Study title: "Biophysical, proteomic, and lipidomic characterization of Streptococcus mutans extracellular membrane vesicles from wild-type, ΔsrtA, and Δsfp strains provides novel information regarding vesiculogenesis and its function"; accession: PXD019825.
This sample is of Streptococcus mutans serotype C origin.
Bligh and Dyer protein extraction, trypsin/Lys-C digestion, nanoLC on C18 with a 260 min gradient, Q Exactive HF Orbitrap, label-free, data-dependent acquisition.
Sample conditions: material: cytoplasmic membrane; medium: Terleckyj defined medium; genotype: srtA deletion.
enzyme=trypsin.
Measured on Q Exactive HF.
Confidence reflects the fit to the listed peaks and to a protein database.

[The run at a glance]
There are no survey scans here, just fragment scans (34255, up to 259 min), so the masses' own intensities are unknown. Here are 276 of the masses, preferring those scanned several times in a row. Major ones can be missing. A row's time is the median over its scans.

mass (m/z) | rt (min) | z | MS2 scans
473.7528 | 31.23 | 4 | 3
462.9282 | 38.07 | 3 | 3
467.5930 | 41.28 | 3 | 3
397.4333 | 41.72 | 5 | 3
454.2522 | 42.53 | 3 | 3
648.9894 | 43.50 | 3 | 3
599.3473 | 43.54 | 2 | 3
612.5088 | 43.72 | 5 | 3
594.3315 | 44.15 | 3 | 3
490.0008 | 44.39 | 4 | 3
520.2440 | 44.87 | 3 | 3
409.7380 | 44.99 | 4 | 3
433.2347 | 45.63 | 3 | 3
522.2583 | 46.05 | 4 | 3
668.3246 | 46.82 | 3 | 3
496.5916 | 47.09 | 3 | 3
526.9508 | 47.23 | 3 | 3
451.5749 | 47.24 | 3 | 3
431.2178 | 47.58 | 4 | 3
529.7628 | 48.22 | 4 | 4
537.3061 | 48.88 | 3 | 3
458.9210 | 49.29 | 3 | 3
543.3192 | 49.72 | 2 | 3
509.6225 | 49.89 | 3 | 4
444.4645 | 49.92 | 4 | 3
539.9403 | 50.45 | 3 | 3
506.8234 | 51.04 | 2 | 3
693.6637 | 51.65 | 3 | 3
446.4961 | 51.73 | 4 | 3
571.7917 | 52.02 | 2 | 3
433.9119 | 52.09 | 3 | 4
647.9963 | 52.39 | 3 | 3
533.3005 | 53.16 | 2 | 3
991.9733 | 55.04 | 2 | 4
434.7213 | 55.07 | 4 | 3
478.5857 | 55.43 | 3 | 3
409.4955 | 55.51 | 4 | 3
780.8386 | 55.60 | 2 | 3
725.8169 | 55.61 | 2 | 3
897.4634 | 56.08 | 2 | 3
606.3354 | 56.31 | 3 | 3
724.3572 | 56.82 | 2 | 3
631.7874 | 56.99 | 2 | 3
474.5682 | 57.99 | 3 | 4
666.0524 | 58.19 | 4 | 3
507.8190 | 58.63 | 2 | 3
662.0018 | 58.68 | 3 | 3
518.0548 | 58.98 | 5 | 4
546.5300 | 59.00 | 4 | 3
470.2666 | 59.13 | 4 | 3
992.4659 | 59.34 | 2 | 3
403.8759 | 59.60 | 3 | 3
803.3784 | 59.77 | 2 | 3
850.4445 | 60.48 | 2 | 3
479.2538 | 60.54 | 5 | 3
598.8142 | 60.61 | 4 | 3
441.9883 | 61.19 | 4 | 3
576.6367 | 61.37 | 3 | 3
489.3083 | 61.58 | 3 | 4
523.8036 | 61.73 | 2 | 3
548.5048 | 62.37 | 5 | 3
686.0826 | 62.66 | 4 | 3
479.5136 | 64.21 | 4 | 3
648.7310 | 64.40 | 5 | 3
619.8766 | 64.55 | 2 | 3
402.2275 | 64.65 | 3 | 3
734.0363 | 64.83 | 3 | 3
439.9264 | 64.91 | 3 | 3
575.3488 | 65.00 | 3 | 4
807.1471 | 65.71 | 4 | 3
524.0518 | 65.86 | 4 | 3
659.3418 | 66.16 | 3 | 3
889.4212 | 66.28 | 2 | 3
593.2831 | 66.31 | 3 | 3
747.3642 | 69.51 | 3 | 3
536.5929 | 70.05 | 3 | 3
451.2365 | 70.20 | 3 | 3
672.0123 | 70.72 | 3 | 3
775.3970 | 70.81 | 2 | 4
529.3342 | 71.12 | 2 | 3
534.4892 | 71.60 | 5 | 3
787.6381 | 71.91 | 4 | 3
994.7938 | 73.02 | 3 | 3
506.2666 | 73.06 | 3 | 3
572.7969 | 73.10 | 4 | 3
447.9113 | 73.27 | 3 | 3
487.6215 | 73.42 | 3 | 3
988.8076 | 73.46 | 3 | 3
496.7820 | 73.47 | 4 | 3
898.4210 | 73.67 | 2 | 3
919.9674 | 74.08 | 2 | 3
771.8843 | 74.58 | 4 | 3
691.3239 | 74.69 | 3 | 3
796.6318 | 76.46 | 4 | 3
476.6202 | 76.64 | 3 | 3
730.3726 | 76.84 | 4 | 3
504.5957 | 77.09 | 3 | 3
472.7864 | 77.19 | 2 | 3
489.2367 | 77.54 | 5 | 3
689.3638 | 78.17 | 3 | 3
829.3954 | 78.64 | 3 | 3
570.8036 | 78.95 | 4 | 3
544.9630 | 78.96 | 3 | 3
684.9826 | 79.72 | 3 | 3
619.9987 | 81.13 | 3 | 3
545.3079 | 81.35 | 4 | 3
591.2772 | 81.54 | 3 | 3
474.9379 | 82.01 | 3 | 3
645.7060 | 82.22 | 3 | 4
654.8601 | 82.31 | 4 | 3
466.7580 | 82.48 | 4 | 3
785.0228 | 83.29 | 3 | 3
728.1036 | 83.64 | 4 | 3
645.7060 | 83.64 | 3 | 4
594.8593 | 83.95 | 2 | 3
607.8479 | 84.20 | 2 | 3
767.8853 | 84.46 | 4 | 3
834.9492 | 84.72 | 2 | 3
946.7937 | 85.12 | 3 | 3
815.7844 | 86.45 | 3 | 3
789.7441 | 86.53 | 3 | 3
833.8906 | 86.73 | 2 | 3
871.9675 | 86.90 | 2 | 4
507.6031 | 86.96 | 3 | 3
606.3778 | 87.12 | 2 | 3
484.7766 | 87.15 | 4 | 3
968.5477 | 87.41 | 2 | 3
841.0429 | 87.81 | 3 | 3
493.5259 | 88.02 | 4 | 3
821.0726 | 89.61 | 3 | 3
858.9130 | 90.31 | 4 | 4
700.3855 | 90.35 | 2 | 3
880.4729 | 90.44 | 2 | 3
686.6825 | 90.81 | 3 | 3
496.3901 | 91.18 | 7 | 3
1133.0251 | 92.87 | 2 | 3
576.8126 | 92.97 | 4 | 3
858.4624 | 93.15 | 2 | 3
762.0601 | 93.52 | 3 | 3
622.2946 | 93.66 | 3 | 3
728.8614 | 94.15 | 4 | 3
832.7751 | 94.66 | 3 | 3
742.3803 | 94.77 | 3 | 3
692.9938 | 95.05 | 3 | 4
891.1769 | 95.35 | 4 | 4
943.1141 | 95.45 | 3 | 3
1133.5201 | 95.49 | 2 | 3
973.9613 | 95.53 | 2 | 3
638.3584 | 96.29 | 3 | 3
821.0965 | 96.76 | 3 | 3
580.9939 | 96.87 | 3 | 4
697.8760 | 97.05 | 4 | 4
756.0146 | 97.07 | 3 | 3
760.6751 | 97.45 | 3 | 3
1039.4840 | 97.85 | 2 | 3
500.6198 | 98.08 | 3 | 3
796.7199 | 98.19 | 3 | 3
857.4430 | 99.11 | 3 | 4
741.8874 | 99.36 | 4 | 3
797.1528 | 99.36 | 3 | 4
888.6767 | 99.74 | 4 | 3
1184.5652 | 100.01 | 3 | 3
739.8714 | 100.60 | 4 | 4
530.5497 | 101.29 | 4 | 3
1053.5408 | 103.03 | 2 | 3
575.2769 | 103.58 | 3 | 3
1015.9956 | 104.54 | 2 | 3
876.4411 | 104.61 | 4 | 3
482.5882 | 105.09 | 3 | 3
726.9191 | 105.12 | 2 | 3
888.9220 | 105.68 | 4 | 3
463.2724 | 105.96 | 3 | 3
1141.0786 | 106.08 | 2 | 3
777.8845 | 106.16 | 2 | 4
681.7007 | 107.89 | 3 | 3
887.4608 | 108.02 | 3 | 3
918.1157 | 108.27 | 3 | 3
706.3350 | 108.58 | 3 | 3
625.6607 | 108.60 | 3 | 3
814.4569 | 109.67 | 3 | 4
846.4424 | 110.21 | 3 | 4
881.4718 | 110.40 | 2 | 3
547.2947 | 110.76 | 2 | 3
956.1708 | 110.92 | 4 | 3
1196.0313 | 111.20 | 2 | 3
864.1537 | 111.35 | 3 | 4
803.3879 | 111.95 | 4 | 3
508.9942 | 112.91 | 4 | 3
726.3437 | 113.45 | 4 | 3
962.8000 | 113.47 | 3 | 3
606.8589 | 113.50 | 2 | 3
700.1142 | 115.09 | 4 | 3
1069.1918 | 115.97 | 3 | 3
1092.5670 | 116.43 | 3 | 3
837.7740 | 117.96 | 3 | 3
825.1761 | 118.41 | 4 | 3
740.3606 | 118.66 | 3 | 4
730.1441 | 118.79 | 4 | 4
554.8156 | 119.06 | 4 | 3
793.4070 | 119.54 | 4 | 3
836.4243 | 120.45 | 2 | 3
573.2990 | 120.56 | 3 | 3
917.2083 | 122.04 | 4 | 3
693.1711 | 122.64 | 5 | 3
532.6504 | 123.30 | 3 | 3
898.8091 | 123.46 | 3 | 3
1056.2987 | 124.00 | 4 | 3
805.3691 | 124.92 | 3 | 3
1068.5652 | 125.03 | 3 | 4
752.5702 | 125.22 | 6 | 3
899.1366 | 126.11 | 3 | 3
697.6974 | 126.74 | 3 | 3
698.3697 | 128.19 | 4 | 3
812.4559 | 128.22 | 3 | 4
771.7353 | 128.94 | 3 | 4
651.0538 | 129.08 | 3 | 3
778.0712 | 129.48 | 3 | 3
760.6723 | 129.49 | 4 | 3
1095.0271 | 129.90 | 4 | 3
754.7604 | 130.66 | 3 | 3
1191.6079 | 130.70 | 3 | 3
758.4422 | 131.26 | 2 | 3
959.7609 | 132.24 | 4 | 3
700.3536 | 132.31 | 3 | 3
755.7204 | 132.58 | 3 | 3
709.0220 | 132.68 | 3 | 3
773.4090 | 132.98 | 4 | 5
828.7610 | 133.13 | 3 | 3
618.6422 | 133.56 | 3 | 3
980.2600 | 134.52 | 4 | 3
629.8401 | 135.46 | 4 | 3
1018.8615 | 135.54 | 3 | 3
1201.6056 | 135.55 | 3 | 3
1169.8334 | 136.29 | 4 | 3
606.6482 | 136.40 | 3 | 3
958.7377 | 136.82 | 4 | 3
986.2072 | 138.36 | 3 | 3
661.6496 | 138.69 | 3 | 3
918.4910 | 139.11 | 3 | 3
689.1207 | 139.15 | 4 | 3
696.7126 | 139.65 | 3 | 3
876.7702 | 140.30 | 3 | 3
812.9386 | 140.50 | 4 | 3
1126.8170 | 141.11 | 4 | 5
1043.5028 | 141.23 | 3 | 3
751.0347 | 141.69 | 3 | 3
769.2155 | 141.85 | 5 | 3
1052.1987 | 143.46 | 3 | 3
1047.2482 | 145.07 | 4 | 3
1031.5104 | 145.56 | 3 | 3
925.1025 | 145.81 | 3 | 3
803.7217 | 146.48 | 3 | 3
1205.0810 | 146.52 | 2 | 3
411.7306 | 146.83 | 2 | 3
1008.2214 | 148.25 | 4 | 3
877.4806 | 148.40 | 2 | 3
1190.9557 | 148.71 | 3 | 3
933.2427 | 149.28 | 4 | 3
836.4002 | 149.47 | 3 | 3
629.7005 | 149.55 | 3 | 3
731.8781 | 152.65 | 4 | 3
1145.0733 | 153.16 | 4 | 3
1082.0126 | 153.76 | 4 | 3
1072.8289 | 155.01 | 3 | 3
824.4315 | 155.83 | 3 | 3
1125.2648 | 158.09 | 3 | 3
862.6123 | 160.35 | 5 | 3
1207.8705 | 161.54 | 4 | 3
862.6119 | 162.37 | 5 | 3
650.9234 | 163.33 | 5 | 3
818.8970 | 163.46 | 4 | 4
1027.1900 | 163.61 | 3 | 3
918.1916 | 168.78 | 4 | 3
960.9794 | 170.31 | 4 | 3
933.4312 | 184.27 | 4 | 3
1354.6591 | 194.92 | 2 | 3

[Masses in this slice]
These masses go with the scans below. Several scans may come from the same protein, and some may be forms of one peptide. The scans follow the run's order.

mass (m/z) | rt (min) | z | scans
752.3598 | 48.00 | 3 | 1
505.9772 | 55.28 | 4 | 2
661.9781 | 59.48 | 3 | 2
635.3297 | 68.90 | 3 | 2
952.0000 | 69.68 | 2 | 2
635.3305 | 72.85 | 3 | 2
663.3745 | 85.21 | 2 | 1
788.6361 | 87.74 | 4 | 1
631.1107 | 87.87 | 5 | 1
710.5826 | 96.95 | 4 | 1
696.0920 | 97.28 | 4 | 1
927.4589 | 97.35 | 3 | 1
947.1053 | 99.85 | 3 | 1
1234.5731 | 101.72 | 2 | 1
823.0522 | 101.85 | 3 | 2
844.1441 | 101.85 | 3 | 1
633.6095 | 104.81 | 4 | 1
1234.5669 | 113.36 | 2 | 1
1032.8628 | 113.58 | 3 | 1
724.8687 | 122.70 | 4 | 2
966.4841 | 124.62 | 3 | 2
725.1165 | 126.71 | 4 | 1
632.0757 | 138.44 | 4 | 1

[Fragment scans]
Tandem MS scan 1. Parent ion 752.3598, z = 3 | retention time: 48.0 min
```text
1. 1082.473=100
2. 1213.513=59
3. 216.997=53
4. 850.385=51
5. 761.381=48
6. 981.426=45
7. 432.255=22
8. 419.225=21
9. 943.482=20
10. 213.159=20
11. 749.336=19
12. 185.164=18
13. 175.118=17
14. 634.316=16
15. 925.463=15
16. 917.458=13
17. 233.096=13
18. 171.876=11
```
Suggested sequence: NDKNTLTVGVMTMTDSDKER (0.90)
Protein: Lipoprotein (IGS65_008920, A0AAX1K2N1)
What each peak is:
y_1	175.118
MT internal	233.096
y_3	432.255
y_5	634.316
y_6	749.336
y_7	850.385
b_9-H2O	925.463
b_9	943.482
y_8	981.426
y_9	1082.473
y_10	1213.513

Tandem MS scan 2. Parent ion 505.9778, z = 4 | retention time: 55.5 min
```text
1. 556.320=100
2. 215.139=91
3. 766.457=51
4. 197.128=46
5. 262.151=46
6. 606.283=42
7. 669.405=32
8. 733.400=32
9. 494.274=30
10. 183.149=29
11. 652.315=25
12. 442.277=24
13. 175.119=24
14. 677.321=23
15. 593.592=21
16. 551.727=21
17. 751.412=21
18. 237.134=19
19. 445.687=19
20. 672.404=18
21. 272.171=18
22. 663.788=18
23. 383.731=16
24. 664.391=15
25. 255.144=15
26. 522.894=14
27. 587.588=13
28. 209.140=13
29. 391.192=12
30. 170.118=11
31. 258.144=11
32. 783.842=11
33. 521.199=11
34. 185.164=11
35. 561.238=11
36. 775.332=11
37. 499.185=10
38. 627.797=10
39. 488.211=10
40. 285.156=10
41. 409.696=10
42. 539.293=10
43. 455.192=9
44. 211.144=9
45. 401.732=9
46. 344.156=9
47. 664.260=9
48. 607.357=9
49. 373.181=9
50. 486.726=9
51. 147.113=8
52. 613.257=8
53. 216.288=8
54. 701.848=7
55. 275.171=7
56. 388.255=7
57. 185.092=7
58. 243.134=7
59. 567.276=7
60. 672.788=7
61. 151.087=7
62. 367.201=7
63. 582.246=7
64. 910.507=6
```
Suggested sequence: EIPDGGQVAIPNDATNESR plus a calcium ion in place of two protons (+37.947 Da), site not determined (0.90)
Protein: Lipoprotein (IGS65_008920, A0AAX1K2N1)
What each peak is:
y_1	175.119
a_2	215.139
b_2	243.134
y_2	262.151
GQV internal	285.156
y_3-H2O	373.181
y_3	391.192
y_4-NH3	488.211
y_9++	521.199
y_5	606.283
y_11++	613.257
y_6	677.321
y_15-NH3++	775.332
y_15++	783.842

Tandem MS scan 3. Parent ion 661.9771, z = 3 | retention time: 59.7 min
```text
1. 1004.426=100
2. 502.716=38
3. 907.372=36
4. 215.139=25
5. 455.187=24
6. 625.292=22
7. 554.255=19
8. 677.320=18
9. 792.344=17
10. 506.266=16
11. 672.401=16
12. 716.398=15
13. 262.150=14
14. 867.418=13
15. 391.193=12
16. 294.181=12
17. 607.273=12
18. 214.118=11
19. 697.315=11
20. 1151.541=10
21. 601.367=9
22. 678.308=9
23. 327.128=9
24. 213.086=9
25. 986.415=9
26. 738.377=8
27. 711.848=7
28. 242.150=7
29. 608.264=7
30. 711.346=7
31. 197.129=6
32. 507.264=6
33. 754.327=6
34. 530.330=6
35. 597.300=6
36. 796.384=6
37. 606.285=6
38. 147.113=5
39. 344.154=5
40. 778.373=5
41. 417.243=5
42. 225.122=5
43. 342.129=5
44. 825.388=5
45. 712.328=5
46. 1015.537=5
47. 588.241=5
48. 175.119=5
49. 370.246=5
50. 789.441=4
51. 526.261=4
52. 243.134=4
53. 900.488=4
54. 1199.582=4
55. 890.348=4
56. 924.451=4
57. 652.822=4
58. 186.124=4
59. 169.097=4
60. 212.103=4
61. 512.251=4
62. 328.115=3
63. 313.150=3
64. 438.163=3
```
Compared with scan 2, the neutral mass is about 36.97 Da lighter. Shared peaks include scan 2's b_2, y_1, y_2, y_3, y_5 and y_6. Moved by the same mass, divided by the ion's charge: that scan's y_9++ to 502.716.
Suggested sequence: EIPDGGQVAIPN[Deamidated]DATNESR (0.99)
Protein: Lipoprotein (IGS65_008920, A0AAX1K2N1)
What each peak is:
y_1	175.119
PD internal	213.086
a_2	215.139
b_2-H2O	225.122
b_2	243.134
y_2	262.150
PDGG internal	327.128
PN[Deamidated]D internal	328.115
y_3	391.193
PDGGQ internal	455.187
y_9++	502.716
PDGGQV internal	554.255
y_5	606.285
y_6	677.320
b_7	697.315
b_8-H2O	778.373
y_7	792.344
b_8	796.384
b_9	867.418
y_8-NH3	890.348
y_8	907.372
y_9-H2O	986.415
y_9	1004.426

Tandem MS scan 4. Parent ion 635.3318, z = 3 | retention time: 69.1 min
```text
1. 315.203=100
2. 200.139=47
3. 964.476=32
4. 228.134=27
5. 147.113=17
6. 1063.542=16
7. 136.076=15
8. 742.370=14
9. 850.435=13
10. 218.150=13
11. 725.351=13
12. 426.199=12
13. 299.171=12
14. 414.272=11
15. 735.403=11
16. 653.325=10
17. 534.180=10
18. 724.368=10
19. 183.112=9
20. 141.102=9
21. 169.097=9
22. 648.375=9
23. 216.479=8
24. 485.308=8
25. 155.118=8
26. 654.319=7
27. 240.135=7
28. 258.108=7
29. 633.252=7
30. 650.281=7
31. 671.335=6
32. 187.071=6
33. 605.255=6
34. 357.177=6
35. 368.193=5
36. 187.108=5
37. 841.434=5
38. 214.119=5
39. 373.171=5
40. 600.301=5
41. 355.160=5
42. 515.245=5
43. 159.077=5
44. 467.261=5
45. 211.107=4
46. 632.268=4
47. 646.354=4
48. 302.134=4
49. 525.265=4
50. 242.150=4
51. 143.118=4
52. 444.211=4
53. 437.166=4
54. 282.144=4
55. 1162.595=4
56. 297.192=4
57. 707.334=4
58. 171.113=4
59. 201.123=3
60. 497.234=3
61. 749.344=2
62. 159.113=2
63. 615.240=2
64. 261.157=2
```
Suggested sequence: NLASVDAAVVNN[Deamidated]SYAVPAK (0.95)
Protein: Lipoprotein (IGS65_008920, A0AAX1K2N1)
What each peak is:
imm(Y)	136.076
PA-CO internal	141.102
AV-CO internal	143.118
y_1	147.113
AS internal	159.077
SV-CO internal	159.113
PA internal	169.097
AV internal	171.113
DA internal	187.071
SV internal	187.108
a_2	200.139
y_2-NH3	201.123
b_2-NH3	211.107
VN internal	214.119
y_2	218.150
b_2	228.134
AAV internal	242.150
DAA internal	258.108
b_3-NH3	282.144
y_3-H2O	297.192
b_3	299.171
SVD internal	302.134
y_3	315.203
VDAA internal	357.177
b_4-H2O	368.193
ASVD internal	373.171
y_4	414.272
N[Deamidated]SYA internal	437.166
b_5-H2O	467.261
y_5	485.308
b_6	600.301
y_6	648.375
b_7-H2O	653.325
b_7	671.335
b_8-H2O	724.368
b_8-NH3	725.351
y_7	735.403
b_8	742.370
b_9	841.434
y_8	850.435
y_9	964.476
y_10	1063.542

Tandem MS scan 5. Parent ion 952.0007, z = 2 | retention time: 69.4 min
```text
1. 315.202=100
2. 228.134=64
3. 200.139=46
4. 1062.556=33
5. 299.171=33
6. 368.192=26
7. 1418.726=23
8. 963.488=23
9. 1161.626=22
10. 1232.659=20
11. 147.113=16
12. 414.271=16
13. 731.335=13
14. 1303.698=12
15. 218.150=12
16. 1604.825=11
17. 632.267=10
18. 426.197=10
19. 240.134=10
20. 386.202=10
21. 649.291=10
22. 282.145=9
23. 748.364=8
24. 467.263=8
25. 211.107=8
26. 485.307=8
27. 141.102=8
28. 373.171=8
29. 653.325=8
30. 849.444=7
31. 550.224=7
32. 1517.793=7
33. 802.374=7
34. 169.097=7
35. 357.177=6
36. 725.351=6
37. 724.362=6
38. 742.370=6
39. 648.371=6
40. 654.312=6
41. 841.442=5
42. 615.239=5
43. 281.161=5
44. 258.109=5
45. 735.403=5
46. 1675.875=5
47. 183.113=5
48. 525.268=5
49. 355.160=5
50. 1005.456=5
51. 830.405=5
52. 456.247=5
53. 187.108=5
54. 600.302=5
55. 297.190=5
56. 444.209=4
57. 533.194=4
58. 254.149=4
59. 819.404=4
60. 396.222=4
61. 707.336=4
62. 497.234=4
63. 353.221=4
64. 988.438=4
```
Compared with scan 4, this peptide measures about 0.99 Da lighter. Recurring here: that scan's b_9, y_1, y_2, y_3, y_4, y_5, y_6 and y_7. Moved by the same mass: that scan's y_8 to 849.444, y_9 to 963.488, y_10 to 1062.556.
Suggested sequence: NLASVDAAVVNNSYAVPAK (0.99)
Protein: Lipoprotein (IGS65_008920, A0AAX1K2N1)
What each peak is:
PA-CO internal	141.102
y_1	147.113
PA internal	169.097
SV internal	187.108
a_2	200.139
b_2-NH3	211.107
y_2	218.150
b_2	228.134
DAA internal	258.109
b_3-H2O	281.161
b_3-NH3	282.145
y_3-H2O	297.190
b_3	299.171
y_3	315.202
VDAA internal	357.177
b_4-H2O	368.192
ASVD internal	373.171
b_4	386.202
y_4	414.271
b_5-H2O	467.263
y_5	485.307
b_6	600.302
y_6	648.371
b_7-H2O	653.325
b_7-NH3	654.312
b_8-H2O	724.362
b_8-NH3	725.351
y_7	735.403
b_8	742.370
b_9	841.442
y_8	849.444
y_9	963.488
y_10	1062.556
y_11	1161.626
y_12	1232.659
y_13	1303.698
y_14	1418.726
y_15	1517.793
y_16	1604.825
y_17	1675.875

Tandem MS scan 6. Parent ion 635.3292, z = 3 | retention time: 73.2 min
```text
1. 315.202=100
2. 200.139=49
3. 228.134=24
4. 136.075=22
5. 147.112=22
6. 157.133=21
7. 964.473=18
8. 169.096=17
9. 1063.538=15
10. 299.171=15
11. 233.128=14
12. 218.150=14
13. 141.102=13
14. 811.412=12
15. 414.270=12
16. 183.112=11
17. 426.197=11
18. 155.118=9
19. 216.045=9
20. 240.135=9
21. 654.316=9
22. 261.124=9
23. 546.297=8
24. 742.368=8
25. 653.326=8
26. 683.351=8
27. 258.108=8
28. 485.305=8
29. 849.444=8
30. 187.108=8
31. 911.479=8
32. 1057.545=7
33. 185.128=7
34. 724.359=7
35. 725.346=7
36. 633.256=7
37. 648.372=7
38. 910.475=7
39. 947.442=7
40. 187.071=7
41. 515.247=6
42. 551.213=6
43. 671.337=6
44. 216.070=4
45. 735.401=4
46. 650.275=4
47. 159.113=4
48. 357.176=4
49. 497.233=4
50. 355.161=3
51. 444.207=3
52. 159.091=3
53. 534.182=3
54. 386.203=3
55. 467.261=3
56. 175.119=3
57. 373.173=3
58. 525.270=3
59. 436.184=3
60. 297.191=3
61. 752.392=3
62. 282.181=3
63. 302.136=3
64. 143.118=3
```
Same precursor as scan 4, but 4 min later. A modification may sit on another residue here, which would move the fragments between the two sites. Shared peaks include that scan's y_2, y_3, y_4, y_5, y_6, y_7, y_9 and y_10.
Suggested sequence: NLASVDAAVVN[Deamidated]NSYAVPAK (0.95)
Protein: Lipoprotein (IGS65_008920, A0AAX1K2N1)
What each peak is:
imm(Y)	136.075
PA-CO internal	141.102
y_1	147.112
LA-CO internal	157.133
SV-CO internal	159.113
PA internal	169.096
LA internal	185.128
DA internal	187.071
SV internal	187.108
a_2	200.139
y_2	218.150
b_2	228.134
DAA internal	258.108
y_3-H2O	297.191
b_3	299.171
SVD internal	302.136
y_3	315.202
VDAA internal	357.176
ASVD internal	373.173
b_4	386.203
y_4	414.270
NSYA internal	436.184
b_5-H2O	467.261
y_5	485.305
y_6	648.372
b_7-H2O	653.326
b_7	671.337
b_8-H2O	724.359
b_8-NH3	725.346
y_7	735.401
b_8	742.368
y_8	849.444
y_9-NH3	947.442
y_9	964.473
y_10	1063.538

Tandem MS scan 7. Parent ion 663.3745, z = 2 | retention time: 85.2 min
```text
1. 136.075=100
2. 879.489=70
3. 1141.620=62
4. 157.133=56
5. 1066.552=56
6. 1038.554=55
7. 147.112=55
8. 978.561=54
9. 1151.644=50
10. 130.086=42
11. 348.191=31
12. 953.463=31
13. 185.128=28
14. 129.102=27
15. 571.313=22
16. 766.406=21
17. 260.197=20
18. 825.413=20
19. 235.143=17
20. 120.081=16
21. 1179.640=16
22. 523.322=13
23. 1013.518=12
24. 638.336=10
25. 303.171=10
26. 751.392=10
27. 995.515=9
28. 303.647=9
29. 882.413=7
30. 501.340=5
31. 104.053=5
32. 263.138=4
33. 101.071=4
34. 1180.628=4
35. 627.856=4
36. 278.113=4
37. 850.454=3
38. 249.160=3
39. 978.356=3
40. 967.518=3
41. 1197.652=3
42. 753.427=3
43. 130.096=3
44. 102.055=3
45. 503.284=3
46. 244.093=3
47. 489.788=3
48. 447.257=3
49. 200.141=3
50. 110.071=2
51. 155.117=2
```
Suggested sequence: ALYVLQDAGLIK with a sodium ion in place of a proton (+21.982 Da) (unlocalised) (0.90)
Protein: Lipoprotein (IGS65_008920, A0AAX1K2N1)
What each peak is:
imm(Q)	101.071
y_1-H2O	129.102
y_1-NH3	130.086
imm(Y)	136.075
y_1	147.112
a_2	157.133
b_2	185.128
YV-CO internal	235.143
y_2	260.197
YV internal	263.138
b_3	348.191
b_4	447.257
y_9++	489.788
y_5	501.340
y_10++	571.313
y_11++	627.856
y_7	766.406
b_7	825.413
y_8	879.489
b_9	953.463
y_9	978.561
a_10	1038.554
b_10	1066.552
y_10	1141.620
a_11	1151.644
b_11	1179.640

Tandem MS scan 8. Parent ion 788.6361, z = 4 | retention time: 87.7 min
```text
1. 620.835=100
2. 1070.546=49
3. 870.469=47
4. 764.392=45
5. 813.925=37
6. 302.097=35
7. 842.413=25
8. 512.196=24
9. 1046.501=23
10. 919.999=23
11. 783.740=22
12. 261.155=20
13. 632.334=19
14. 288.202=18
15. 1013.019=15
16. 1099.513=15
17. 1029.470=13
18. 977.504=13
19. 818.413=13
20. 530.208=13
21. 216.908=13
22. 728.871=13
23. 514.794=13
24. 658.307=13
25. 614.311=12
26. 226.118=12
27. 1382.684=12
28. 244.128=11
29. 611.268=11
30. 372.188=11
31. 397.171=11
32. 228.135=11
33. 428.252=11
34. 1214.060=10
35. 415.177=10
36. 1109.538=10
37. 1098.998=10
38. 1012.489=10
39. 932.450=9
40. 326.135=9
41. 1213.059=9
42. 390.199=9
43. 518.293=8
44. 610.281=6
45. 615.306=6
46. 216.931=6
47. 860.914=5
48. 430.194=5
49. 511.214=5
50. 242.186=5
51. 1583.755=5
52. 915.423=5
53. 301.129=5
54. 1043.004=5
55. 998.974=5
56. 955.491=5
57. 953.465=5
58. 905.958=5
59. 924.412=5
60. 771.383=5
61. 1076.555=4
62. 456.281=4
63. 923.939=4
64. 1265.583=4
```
Suggested sequence: ALKN[Deamidated]GEIDINSFQHYNFLNNWNKENK (0.98)
Protein: Lipoprotein (IGS65_008920, A0AAX1K2N1)
What each peak is:
y_2-NH3	244.128
y_2	261.155
N[Deamidated]GE internal	302.097
y_3-H2O	372.188
y_3	390.199
b_4	428.252
KN[Deamidated]GE internal	430.194
y_4	518.293
b_6	614.311
y_5-NH3	615.306
y_5	632.334
y_6	818.413
b_8	842.413
y_13++	860.914
y_7-NH3	915.423
y_7	932.450
b_9	955.491
y_8-NH3	1029.470
y_8	1046.501
y_17++	1098.998
y_19++	1213.059
y_12	1583.755

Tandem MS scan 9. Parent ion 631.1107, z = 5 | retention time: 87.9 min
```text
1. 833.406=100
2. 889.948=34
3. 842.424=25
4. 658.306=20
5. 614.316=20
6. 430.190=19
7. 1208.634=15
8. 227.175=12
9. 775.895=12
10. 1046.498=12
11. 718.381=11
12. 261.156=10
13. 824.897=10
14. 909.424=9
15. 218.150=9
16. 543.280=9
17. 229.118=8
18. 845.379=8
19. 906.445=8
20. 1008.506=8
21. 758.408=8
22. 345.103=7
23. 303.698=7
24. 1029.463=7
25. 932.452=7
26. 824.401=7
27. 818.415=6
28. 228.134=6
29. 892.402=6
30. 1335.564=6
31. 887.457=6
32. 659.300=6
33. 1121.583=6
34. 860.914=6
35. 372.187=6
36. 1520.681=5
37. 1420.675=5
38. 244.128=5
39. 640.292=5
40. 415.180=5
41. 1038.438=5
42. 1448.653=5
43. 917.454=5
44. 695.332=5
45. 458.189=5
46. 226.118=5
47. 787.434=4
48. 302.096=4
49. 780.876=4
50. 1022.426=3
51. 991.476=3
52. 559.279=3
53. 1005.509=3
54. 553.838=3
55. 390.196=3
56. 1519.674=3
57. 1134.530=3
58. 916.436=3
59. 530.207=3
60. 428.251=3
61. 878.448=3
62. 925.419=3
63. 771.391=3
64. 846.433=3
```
The same neutral mass as scan 8, in a different charge state and at about the same time. Recurring here: that scan's b_6, b_8, y_2, y_3, y_6, y_7, y_8 and y_13++.
Suggested sequence: ALKN[Deamidated]GEIDINSFQHYNFLNNWNKENK (0.85)
Protein: Lipoprotein (IGS65_008920, A0AAX1K2N1)
What each peak is:
y_2-NH3	244.128
y_2	261.156
N[Deamidated]GE internal	302.096
y_3-H2O	372.187
y_3	390.196
N[Deamidated]GEI internal	415.180
b_4	428.251
KN[Deamidated]GE internal	430.190
b_6	614.316
b_14-H2O++	775.895
y_6	818.415
b_8-H2O	824.401
b_8	842.424
y_13++	860.914
y_14-NH3++	916.436
y_7	932.452
y_8-NH3	1029.463
y_8	1046.498
y_11	1420.675

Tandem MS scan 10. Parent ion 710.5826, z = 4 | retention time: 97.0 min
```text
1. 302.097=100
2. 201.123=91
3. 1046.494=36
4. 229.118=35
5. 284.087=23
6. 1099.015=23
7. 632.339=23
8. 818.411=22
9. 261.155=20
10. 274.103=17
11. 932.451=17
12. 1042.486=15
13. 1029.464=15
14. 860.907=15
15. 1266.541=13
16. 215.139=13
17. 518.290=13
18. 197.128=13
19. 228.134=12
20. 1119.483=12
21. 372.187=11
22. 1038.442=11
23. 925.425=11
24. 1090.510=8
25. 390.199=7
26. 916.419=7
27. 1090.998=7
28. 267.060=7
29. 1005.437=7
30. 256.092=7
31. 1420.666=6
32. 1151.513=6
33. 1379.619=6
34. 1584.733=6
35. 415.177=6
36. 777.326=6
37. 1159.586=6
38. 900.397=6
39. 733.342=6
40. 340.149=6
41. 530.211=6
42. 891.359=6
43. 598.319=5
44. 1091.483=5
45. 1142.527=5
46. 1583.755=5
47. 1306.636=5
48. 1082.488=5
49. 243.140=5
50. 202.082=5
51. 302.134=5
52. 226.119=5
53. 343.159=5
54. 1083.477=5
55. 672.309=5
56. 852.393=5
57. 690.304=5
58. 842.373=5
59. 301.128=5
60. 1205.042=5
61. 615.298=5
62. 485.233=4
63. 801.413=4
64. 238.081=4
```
Relative to scan 8, the neutral mass is about 312.21 Da lighter. Shared peaks include that scan's y_4, y_5, y_6, y_7, y_8, y_12, y_13++ and y_17++. Shifted by that mass: scan 8's b_6 to 302.097 (b_3 here), b_8 to 530.211 (b_5 here).
Suggested sequence: N[Deamidated]GEIDINSFQHYNFLNNWNKENK (0.95)
Protein: Lipoprotein (IGS65_008920, A0AAX1K2N1)
What each peak is:
ID-CO internal	201.123
NS internal	202.082
IN internal	228.134
ID internal	229.118
y_2	261.155
a_3	274.103
b_3-H2O	284.087
HY internal	301.128
b_3	302.097
DIN internal	343.159
y_3-H2O	372.187
y_3	390.199
b_4	415.177
y_4	518.290
b_5	530.211
y_5-NH3	615.298
y_5	632.339
y_6	818.411
y_13-NH3++	852.393
y_13++	860.907
y_14-NH3++	916.419
y_7	932.451
y_8-NH3	1029.464
y_8	1046.494
y_17-NH3++	1090.510
y_17++	1099.015
b_10	1119.483
y_9	1159.586
y_10	1306.636
y_11	1420.666
y_12	1583.755

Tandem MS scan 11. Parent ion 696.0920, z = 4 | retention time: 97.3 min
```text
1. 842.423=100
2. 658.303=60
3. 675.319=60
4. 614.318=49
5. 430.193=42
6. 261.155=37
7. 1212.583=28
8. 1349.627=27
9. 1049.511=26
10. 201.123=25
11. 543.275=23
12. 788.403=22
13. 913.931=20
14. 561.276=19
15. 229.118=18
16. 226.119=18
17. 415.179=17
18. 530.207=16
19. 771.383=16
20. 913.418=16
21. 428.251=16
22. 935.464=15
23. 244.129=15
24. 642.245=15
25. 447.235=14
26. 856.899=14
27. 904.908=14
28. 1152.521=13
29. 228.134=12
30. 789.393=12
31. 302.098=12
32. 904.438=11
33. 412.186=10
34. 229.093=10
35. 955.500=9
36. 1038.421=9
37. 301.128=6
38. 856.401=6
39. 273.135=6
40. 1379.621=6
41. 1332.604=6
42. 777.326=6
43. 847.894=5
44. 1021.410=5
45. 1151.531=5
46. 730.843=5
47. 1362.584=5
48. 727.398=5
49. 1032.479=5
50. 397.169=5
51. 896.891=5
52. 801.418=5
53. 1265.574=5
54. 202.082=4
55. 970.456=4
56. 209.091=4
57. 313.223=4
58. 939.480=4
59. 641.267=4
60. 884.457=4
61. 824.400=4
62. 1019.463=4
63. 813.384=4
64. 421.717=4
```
Suggested sequence: ALKN[Deamidated]GEIDINSFQHYNFLNNWNK at M+1 (0.90)
Protein: Lipoprotein (IGS65_008920, A0AAX1K2N1)
What each peak is:
ID-CO internal	201.123
NS internal	202.082
IN internal	228.134
NN internal	229.093
ID internal	229.118
y_2-NH3	244.129
y_2	261.155
HY-CO internal	273.135
HY internal	301.128
N[Deamidated]GE internal	302.098
b_3	313.223
N[Deamidated]GEI internal	415.179
b_8++	421.717
b_4	428.251
KN[Deamidated]GE internal	430.193
y_3	447.235
y_4	561.276
b_6	614.318
y_5-NH3	658.303
y_5	675.319
b_7	727.398
y_11-NH3++	730.843
y_6-NH3	771.383
y_6	788.403
b_8-H2O	824.400
b_8	842.423
y_13-NH3++	847.894
y_13++	856.401
y_13++ isotope	856.899
y_14-NH3++	904.908
y_14++	913.418
y_7	935.464
b_9	955.500
y_8-NH3	1032.479
y_8	1049.511
y_9	1212.583
y_10-NH3	1332.604
y_10	1349.627

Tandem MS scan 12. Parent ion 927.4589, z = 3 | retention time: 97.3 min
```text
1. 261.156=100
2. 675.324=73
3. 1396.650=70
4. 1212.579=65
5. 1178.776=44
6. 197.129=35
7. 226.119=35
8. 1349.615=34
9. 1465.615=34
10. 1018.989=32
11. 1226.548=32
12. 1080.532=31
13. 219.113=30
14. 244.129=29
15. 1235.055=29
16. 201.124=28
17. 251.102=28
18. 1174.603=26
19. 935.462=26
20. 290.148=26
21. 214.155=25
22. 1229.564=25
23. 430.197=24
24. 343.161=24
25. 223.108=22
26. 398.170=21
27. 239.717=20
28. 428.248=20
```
Suggested sequence: ALKNGEIDINSFQHYNFLNNWNK at M+1 (0.35) or ALKN[Deamidated]GEIDINSFQHYNFLNNWNK (0.20)
The extra dalton could be deamidation or an isotope peak.
Protein: Lipoprotein (IGS65_008920, A0AAX1K2N1), if the peptide is right
What each peak is under the best match:
y_2-NH3	244.129
y_2	261.156
DIN internal	343.161
y_5	675.324
y_7	935.462
y_9	1212.579
y_10	1349.615

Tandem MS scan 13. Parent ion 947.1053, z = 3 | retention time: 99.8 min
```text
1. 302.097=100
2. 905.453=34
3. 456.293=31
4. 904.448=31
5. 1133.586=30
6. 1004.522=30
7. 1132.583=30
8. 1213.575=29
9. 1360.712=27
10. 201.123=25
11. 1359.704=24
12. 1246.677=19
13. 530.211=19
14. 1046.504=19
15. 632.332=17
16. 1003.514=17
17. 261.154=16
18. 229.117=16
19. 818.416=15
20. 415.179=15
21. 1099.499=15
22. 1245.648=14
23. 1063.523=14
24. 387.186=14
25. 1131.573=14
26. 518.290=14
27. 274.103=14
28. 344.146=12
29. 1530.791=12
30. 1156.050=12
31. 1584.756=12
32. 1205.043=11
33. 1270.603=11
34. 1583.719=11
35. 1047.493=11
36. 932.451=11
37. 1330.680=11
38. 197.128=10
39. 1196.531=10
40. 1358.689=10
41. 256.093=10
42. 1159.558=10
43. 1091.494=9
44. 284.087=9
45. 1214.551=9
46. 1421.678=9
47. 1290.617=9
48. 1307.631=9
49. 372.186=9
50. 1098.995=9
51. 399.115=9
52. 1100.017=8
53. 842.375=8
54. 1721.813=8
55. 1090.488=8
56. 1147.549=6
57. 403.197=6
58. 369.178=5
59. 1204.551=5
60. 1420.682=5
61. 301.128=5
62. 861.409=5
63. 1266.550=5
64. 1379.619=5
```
Same neutral mass as scan 10, in a different charge state, but 3 min later. A modification may sit on another residue here, which would move the fragments between the two sites. The peaks in common include scan 10's y_2, y_4, y_5, y_6 and y_7.
Suggested sequence: NGEIDINSFQHYNFLN[Deamidated]NWNKENK (0.65) or NGEIDINSFQHYNFLNN[Deamidated]WNKENK (0.15) or NGEIDINSFQHYN[Deamidated]FLNNWNKENK (0.10)
These differ only in where the modification sits.
Protein: Lipoprotein (IGS65_008920, A0AAX1K2N1)
What each peak is under the best match:
y_2	261.154
b_3-NH3	284.087
y_3-H2O	372.186
GEID internal	415.179
y_4	518.290
y_5	632.332
y_6	818.416
y_13++	861.409
y_7	932.451
y_8	1047.493
y_17-H2O++	1090.488
y_17++	1099.499
y_18-NH3++	1147.549
y_18++	1156.050
y_19-H2O++	1204.551
y_19-NH3++	1205.043
y_19++	1213.575
y_10-NH3	1290.617
y_10	1307.631
y_11	1421.678
y_12	1584.756
y_13	1721.813

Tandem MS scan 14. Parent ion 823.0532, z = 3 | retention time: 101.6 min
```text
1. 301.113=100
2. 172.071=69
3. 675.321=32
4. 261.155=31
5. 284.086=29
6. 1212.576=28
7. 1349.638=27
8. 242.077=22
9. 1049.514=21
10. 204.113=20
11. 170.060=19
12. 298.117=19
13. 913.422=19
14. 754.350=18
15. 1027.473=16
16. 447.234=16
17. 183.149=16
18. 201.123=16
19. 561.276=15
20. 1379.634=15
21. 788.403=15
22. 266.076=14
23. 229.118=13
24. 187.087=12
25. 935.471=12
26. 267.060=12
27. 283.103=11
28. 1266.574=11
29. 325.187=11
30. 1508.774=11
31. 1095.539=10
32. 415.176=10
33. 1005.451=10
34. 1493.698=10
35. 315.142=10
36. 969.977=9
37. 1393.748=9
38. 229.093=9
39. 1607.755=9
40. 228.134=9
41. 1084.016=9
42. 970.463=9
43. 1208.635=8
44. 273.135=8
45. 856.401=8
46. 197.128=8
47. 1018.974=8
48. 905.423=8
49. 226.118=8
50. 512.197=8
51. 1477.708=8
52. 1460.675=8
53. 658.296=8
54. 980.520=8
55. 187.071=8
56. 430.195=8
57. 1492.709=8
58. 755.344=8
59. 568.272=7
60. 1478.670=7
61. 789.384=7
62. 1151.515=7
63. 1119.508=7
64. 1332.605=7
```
Suggested sequence: NGEIDINSFQHYNFLNNWNK (0.99)
Protein: Lipoprotein (IGS65_008920, A0AAX1K2N1)
What each peak is:
b_2	172.071
GE internal	187.071
ID-CO internal	201.123
IN internal	228.134
NN internal	229.093
ID internal	229.118
y_2	261.155
b_3-H2O	283.103
b_3-NH3	284.086
b_3	301.113
DINS internal	430.195
y_3	447.234
b_5-NH3	512.197
y_4	561.276
y_5-NH3	658.296
y_5	675.321
y_6	788.403
y_13++	856.401
y_14++	913.422
y_7	935.471
y_16++	1027.473
y_8	1049.514
y_17++	1084.016
y_9	1212.576
y_10-NH3	1332.605
y_10	1349.638
y_11-NH3	1460.675

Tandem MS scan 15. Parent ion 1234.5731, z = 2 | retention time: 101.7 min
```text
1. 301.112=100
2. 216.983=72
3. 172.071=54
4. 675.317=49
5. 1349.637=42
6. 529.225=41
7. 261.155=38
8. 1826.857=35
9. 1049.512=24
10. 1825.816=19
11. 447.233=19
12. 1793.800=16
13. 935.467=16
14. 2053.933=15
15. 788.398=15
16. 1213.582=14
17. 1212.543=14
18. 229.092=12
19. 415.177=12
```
Suggested sequence: NGEIDINSFQHYNFLNNWNK at M+1 (0.98)
Protein: Lipoprotein (IGS65_008920, A0AAX1K2N1)
What each peak is:
b_2	172.071
NN internal	229.092
y_2	261.155
b_3	301.112
y_3	447.233
b_5	529.225
y_5	675.317
y_6	788.398
y_7	935.467
y_8	1049.512
y_10	1349.637
y_14	1825.816
y_16	2053.933

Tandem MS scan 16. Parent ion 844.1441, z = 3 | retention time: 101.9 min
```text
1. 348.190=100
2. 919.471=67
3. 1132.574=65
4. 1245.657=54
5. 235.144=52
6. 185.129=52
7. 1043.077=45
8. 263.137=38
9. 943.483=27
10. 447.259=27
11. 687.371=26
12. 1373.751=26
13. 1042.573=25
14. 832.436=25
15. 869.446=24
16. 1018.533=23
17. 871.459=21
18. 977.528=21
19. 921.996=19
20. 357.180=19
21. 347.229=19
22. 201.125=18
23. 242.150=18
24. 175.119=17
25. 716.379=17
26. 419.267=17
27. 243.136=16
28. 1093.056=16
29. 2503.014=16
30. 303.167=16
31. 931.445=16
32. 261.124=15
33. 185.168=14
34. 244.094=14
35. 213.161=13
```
Against scan 7, the neutral mass is about 1204.68 Da heavier. Shared peaks include scan 7's b_2, b_3 and b_4.
Suggested sequence: ALYVLQDAGLIKLNVSGDELATVK (0.90)
Protein: Lipoprotein (IGS65_008920, A0AAX1K2N1)
What each peak is:
b_2	185.129
y_4-NH3++	201.125
YV-CO internal	235.144
LQ internal	242.150
YV internal	263.137
y_3	347.229
b_3	348.190
b_4	447.259
y_13++	687.371
y_8	832.436
y_9	919.471
y_18++	921.996
y_19-NH3++	977.528
y_10	1018.533
y_20++	1042.573
y_20++ isotope	1043.077
y_11	1132.574
y_12	1245.657
y_13	1373.751

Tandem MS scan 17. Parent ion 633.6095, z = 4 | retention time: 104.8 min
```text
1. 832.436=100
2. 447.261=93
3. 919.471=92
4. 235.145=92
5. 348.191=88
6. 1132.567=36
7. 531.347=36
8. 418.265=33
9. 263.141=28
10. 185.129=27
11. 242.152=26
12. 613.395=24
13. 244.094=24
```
Suggested sequence: ALYVLQDAGLIKLNVSGDELATVK at M+1 (0.90)
Protein: Lipoprotein (IGS65_008920, A0AAX1K2N1)
What each peak is:
b_2	185.129
YV-CO internal	235.145
LQ internal	242.152
QD internal	244.094
YV internal	263.141
b_3	348.191
y_4	418.265
b_4	447.261
y_5	531.347
y_8	832.436
y_9	919.471
y_11	1132.567

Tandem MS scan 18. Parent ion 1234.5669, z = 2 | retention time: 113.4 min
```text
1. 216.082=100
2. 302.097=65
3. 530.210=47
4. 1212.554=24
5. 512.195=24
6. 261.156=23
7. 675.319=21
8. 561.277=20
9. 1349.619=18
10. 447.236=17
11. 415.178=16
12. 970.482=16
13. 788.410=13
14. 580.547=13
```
Relative to scan 14, this peptide measures about 0.98 Da heavier. Shared peaks include that scan's y_2, y_3, y_4, y_5, y_6 and y_10. Shifted by that mass: scan 14's b_3 to 302.097.
Suggested sequence: N[Deamidated]GEIDINSFQHYNFLNNWNK (0.90)
Protein: Lipoprotein (IGS65_008920, A0AAX1K2N1)
What each peak is:
y_2	261.156
b_3	302.097
b_4	415.178
y_3	447.236
b_5-H2O	512.195
b_5	530.210
y_4	561.277
y_5	675.319
y_6	788.410
y_10	1349.619

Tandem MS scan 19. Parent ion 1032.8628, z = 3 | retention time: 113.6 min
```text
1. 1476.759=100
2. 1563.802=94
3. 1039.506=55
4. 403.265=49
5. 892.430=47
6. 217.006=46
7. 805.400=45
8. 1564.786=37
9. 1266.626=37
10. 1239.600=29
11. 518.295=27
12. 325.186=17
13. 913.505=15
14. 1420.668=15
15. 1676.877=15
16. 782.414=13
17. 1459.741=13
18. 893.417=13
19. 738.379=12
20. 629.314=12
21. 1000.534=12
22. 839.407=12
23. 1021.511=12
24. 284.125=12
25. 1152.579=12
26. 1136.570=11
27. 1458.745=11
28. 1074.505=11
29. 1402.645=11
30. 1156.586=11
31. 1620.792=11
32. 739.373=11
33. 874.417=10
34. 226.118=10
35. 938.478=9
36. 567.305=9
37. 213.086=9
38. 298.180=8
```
Suggested sequence: ENKGDLVTVAETYISPINLFSGTEN[Deamidated]GKAK (0.85)
Protein: Lipoprotein (IGS65_008920, A0AAX1K2N1)
What each peak is:
PIN internal	325.186
y_4	403.265
y_5	518.295
b_12++	629.314
b_7-H2O	738.379
b_7-NH3	739.373
y_15++	782.414
y_8	805.400
b_8-H2O	839.407
y_9-H2O	874.417
y_9	892.430
b_9-H2O	938.478
y_10-H2O	1021.511
y_10	1039.506
y_11	1152.579
b_11	1156.586
b_12-H2O	1239.600
y_12	1266.626
b_13	1420.668
y_14-H2O	1458.745
y_14-NH3	1459.741
y_14	1476.759
y_15	1563.802
b_15	1620.792
y_16	1676.877

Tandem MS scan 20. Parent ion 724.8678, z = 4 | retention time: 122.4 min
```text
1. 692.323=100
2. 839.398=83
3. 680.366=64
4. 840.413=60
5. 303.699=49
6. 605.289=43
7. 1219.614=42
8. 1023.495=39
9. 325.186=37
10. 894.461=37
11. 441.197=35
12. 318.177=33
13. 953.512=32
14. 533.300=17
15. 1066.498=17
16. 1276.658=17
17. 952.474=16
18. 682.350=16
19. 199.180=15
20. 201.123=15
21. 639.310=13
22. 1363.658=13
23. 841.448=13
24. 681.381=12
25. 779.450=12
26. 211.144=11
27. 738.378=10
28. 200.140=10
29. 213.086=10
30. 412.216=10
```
Against scan 19, this peptide measures about 200.12 Da lighter. Moved by the same mass: scan 19's y_5 to 318.177 (y_3 here), y_8 to 605.289 (y_6 here), y_10 to 839.398 (y_8 here), y_11 to 952.474 (y_9 here), y_14 to 1276.658 (y_12 here).
Suggested sequence: ENKGDLVTVAETYISPINLFSGTENGK (0.90)
Protein: Lipoprotein (IGS65_008920, A0AAX1K2N1)
What each peak is:
VT internal	201.123
PI internal	211.144
y_3	318.177
PIN internal	325.186
SPIN internal	412.216
y_6	605.289
b_6-H2O	639.310
y_13++	682.350
y_7	692.323
b_7-H2O	738.378
y_8	839.398
b_8-NH3	840.413
y_9	952.474
y_12	1276.658

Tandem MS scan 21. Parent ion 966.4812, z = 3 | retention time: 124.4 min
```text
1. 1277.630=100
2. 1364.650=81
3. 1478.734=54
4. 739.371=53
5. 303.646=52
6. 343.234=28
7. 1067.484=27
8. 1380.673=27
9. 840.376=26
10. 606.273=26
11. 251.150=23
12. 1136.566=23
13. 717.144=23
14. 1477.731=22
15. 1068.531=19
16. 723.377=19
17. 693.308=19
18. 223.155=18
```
Against scan 20, this peptide measures about 0.98 Da heavier. Moved by the same mass: scan 20's y_6 to 606.273, y_7 to 693.308, y_8 to 840.376, y_12 to 1277.630.
Suggested sequence: ENKGDLVTVAETYISPINLFSGTEN[Deamidated]GK (0.80)
Protein: Lipoprotein (IGS65_008920, A0AAX1K2N1), if the peptide is right
What each peak is:
y_6++	303.646
y_6	606.273
y_7	693.308
y_14++	739.371
y_8	840.376
y_10	1067.484
y_12	1277.630
y_13	1364.650
y_14	1477.731

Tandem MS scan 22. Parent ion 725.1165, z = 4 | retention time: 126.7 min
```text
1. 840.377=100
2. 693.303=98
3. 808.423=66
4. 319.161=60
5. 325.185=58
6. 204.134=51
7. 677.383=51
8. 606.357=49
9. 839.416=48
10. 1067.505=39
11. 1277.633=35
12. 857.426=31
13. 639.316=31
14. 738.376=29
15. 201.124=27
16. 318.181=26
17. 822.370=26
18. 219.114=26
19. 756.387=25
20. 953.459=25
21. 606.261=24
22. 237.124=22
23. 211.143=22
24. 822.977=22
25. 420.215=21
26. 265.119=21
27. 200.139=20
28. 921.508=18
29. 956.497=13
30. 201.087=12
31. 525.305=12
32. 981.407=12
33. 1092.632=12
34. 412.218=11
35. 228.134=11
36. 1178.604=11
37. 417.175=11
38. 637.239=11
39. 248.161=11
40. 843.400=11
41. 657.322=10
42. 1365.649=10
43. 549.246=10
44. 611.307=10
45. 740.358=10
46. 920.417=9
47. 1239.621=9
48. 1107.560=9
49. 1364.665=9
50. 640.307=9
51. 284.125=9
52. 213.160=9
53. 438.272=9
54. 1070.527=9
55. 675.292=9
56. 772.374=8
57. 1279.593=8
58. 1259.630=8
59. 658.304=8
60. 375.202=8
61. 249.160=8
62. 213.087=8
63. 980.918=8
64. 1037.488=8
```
Compared with scan 20, the neutral mass is about 0.99 Da heavier. Moved by the same mass: scan 20's y_7 to 693.303, y_8 to 840.377, y_9 to 953.459, y_12 to 1277.633.
Suggested sequence: ENKGDLVTVAETYISPINLFSGTEN[Deamidated]GK (0.98)
Protein: Lipoprotein (IGS65_008920, A0AAX1K2N1)
What each peak is:
IN-CO internal	200.139
AE internal	201.087
VT internal	201.124
y_2	204.134
PI internal	211.143
LV internal	213.160
IN internal	228.134
TY-CO internal	237.124
TY internal	265.119
y_3	319.161
PIN internal	325.185
NLF internal	375.202
SPIN internal	412.218
b_8-H2O++	420.215
PINL internal	438.272
y_5	549.246
y_6	606.261
y_12++	639.316
b_6	657.322
y_7-H2O	675.292
y_7	693.303
b_7-H2O	738.376
b_7	756.387
y_8-H2O	822.370
b_8-H2O	839.416
y_8	840.377
b_8	857.426
y_9	953.459
b_9	956.497
y_10	1067.505
b_12-H2O	1239.621
y_12-H2O	1259.630
y_12	1277.633
y_13	1364.665

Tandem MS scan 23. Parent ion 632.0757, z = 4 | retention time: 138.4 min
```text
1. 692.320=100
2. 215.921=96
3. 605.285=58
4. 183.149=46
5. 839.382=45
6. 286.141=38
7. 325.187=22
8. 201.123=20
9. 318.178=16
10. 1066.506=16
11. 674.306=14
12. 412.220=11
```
Against scan 20, the neutral mass is about 371.17 Da lighter. The peaks in common include scan 20's y_3, y_6, y_7 and y_8.
Suggested sequence: GDLVTVAETYISPINLFSGTENGK (0.90)
Protein: Lipoprotein (IGS65_008920, A0AAX1K2N1)
What each peak is:
VT internal	201.123
b_3	286.141
y_3	318.178
PIN internal	325.187
SPIN internal	412.220
y_6	605.285
y_7-H2O	674.306
y_7	692.320
y_8	839.382
y_10	1066.506

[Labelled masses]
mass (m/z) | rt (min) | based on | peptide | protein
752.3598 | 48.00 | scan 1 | NDKNTLTVGVMTMTDSDKER | Lipoprotein (A0AAX1K2N1)
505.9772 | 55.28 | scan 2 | EIPDGGQVAIPNDATNESR and a calcium ion in place of two protons (+37.947 Da), position not fixed by the fragments | Lipoprotein (A0AAX1K2N1)
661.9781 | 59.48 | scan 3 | EIPDGGQVAIPN[Deamidated]DATNESR | Lipoprotein (A0AAX1K2N1)
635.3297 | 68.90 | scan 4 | NLASVDAAVVNN[Deamidated]SYAVPAK | Lipoprotein (A0AAX1K2N1)
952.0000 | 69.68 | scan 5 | NLASVDAAVVNNSYAVPAK | Lipoprotein (A0AAX1K2N1)
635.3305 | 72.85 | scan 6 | NLASVDAAVVN[Deamidated]NSYAVPAK | Lipoprotein (A0AAX1K2N1)
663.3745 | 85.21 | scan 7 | ALYVLQDAGLIK with a sodium ion in place of a proton (+21.982 Da); the site is not settled | Lipoprotein (A0AAX1K2N1)
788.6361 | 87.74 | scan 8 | ALKN[Deamidated]GEIDINSFQHYNFLNNWNKENK | Lipoprotein (A0AAX1K2N1)
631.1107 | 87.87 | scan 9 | ALKN[Deamidated]GEIDINSFQHYNFLNNWNKENK | Lipoprotein (A0AAX1K2N1)
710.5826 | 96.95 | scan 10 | N[Deamidated]GEIDINSFQHYNFLNNWNKENK | Lipoprotein (A0AAX1K2N1)
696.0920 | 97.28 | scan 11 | ALKN[Deamidated]GEIDINSFQHYNFLNNWNK at M+1 | Lipoprotein (A0AAX1K2N1)
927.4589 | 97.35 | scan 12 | ALKNGEIDINSFQHYNFLNNWNK at M+1 (only a guess) | Lipoprotein (A0AAX1K2N1), if the peptide is right
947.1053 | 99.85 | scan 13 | NGEIDINSFQHYNFLN[Deamidated]NWNKENK (site uncertain) | Lipoprotein (A0AAX1K2N1)
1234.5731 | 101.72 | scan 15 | NGEIDINSFQHYNFLNNWNK at M+1 | Lipoprotein (A0AAX1K2N1)
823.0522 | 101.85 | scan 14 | NGEIDINSFQHYNFLNNWNK | Lipoprotein (A0AAX1K2N1)
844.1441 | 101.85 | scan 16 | ALYVLQDAGLIKLNVSGDELATVK | Lipoprotein (A0AAX1K2N1)
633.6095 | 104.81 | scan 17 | ALYVLQDAGLIKLNVSGDELATVK at M+1 | Lipoprotein (A0AAX1K2N1)
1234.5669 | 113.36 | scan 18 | N[Deamidated]GEIDINSFQHYNFLNNWNK | Lipoprotein (A0AAX1K2N1)
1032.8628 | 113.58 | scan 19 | ENKGDLVTVAETYISPINLFSGTEN[Deamidated]GKAK | Lipoprotein (A0AAX1K2N1)
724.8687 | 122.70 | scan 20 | ENKGDLVTVAETYISPINLFSGTENGK | Lipoprotein (A0AAX1K2N1)
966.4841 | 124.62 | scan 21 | ENKGDLVTVAETYISPINLFSGTEN[Deamidated]GK (uncertain) | Lipoprotein (A0AAX1K2N1), if the peptide is right
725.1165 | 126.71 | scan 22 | ENKGDLVTVAETYISPINLFSGTEN[Deamidated]GK | Lipoprotein (A0AAX1K2N1)
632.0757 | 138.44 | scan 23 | GDLVTVAETYISPINLFSGTENGK | Lipoprotein (A0AAX1K2N1)

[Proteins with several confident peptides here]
- Scans 1, 2, 3, 4, 5, 6, 7, 8, 9, 10, 11, 13, 14, 15, 16, 17, 18, 19, 20, 22 and 23: 12 peptides of Lipoprotein (IGS65_008920, A0AAX1K2N1). These scans cover residues 27-46, 75-126, 132-174 and 196-214 of its 280 residues. Scans 12 and 21 may belong here too.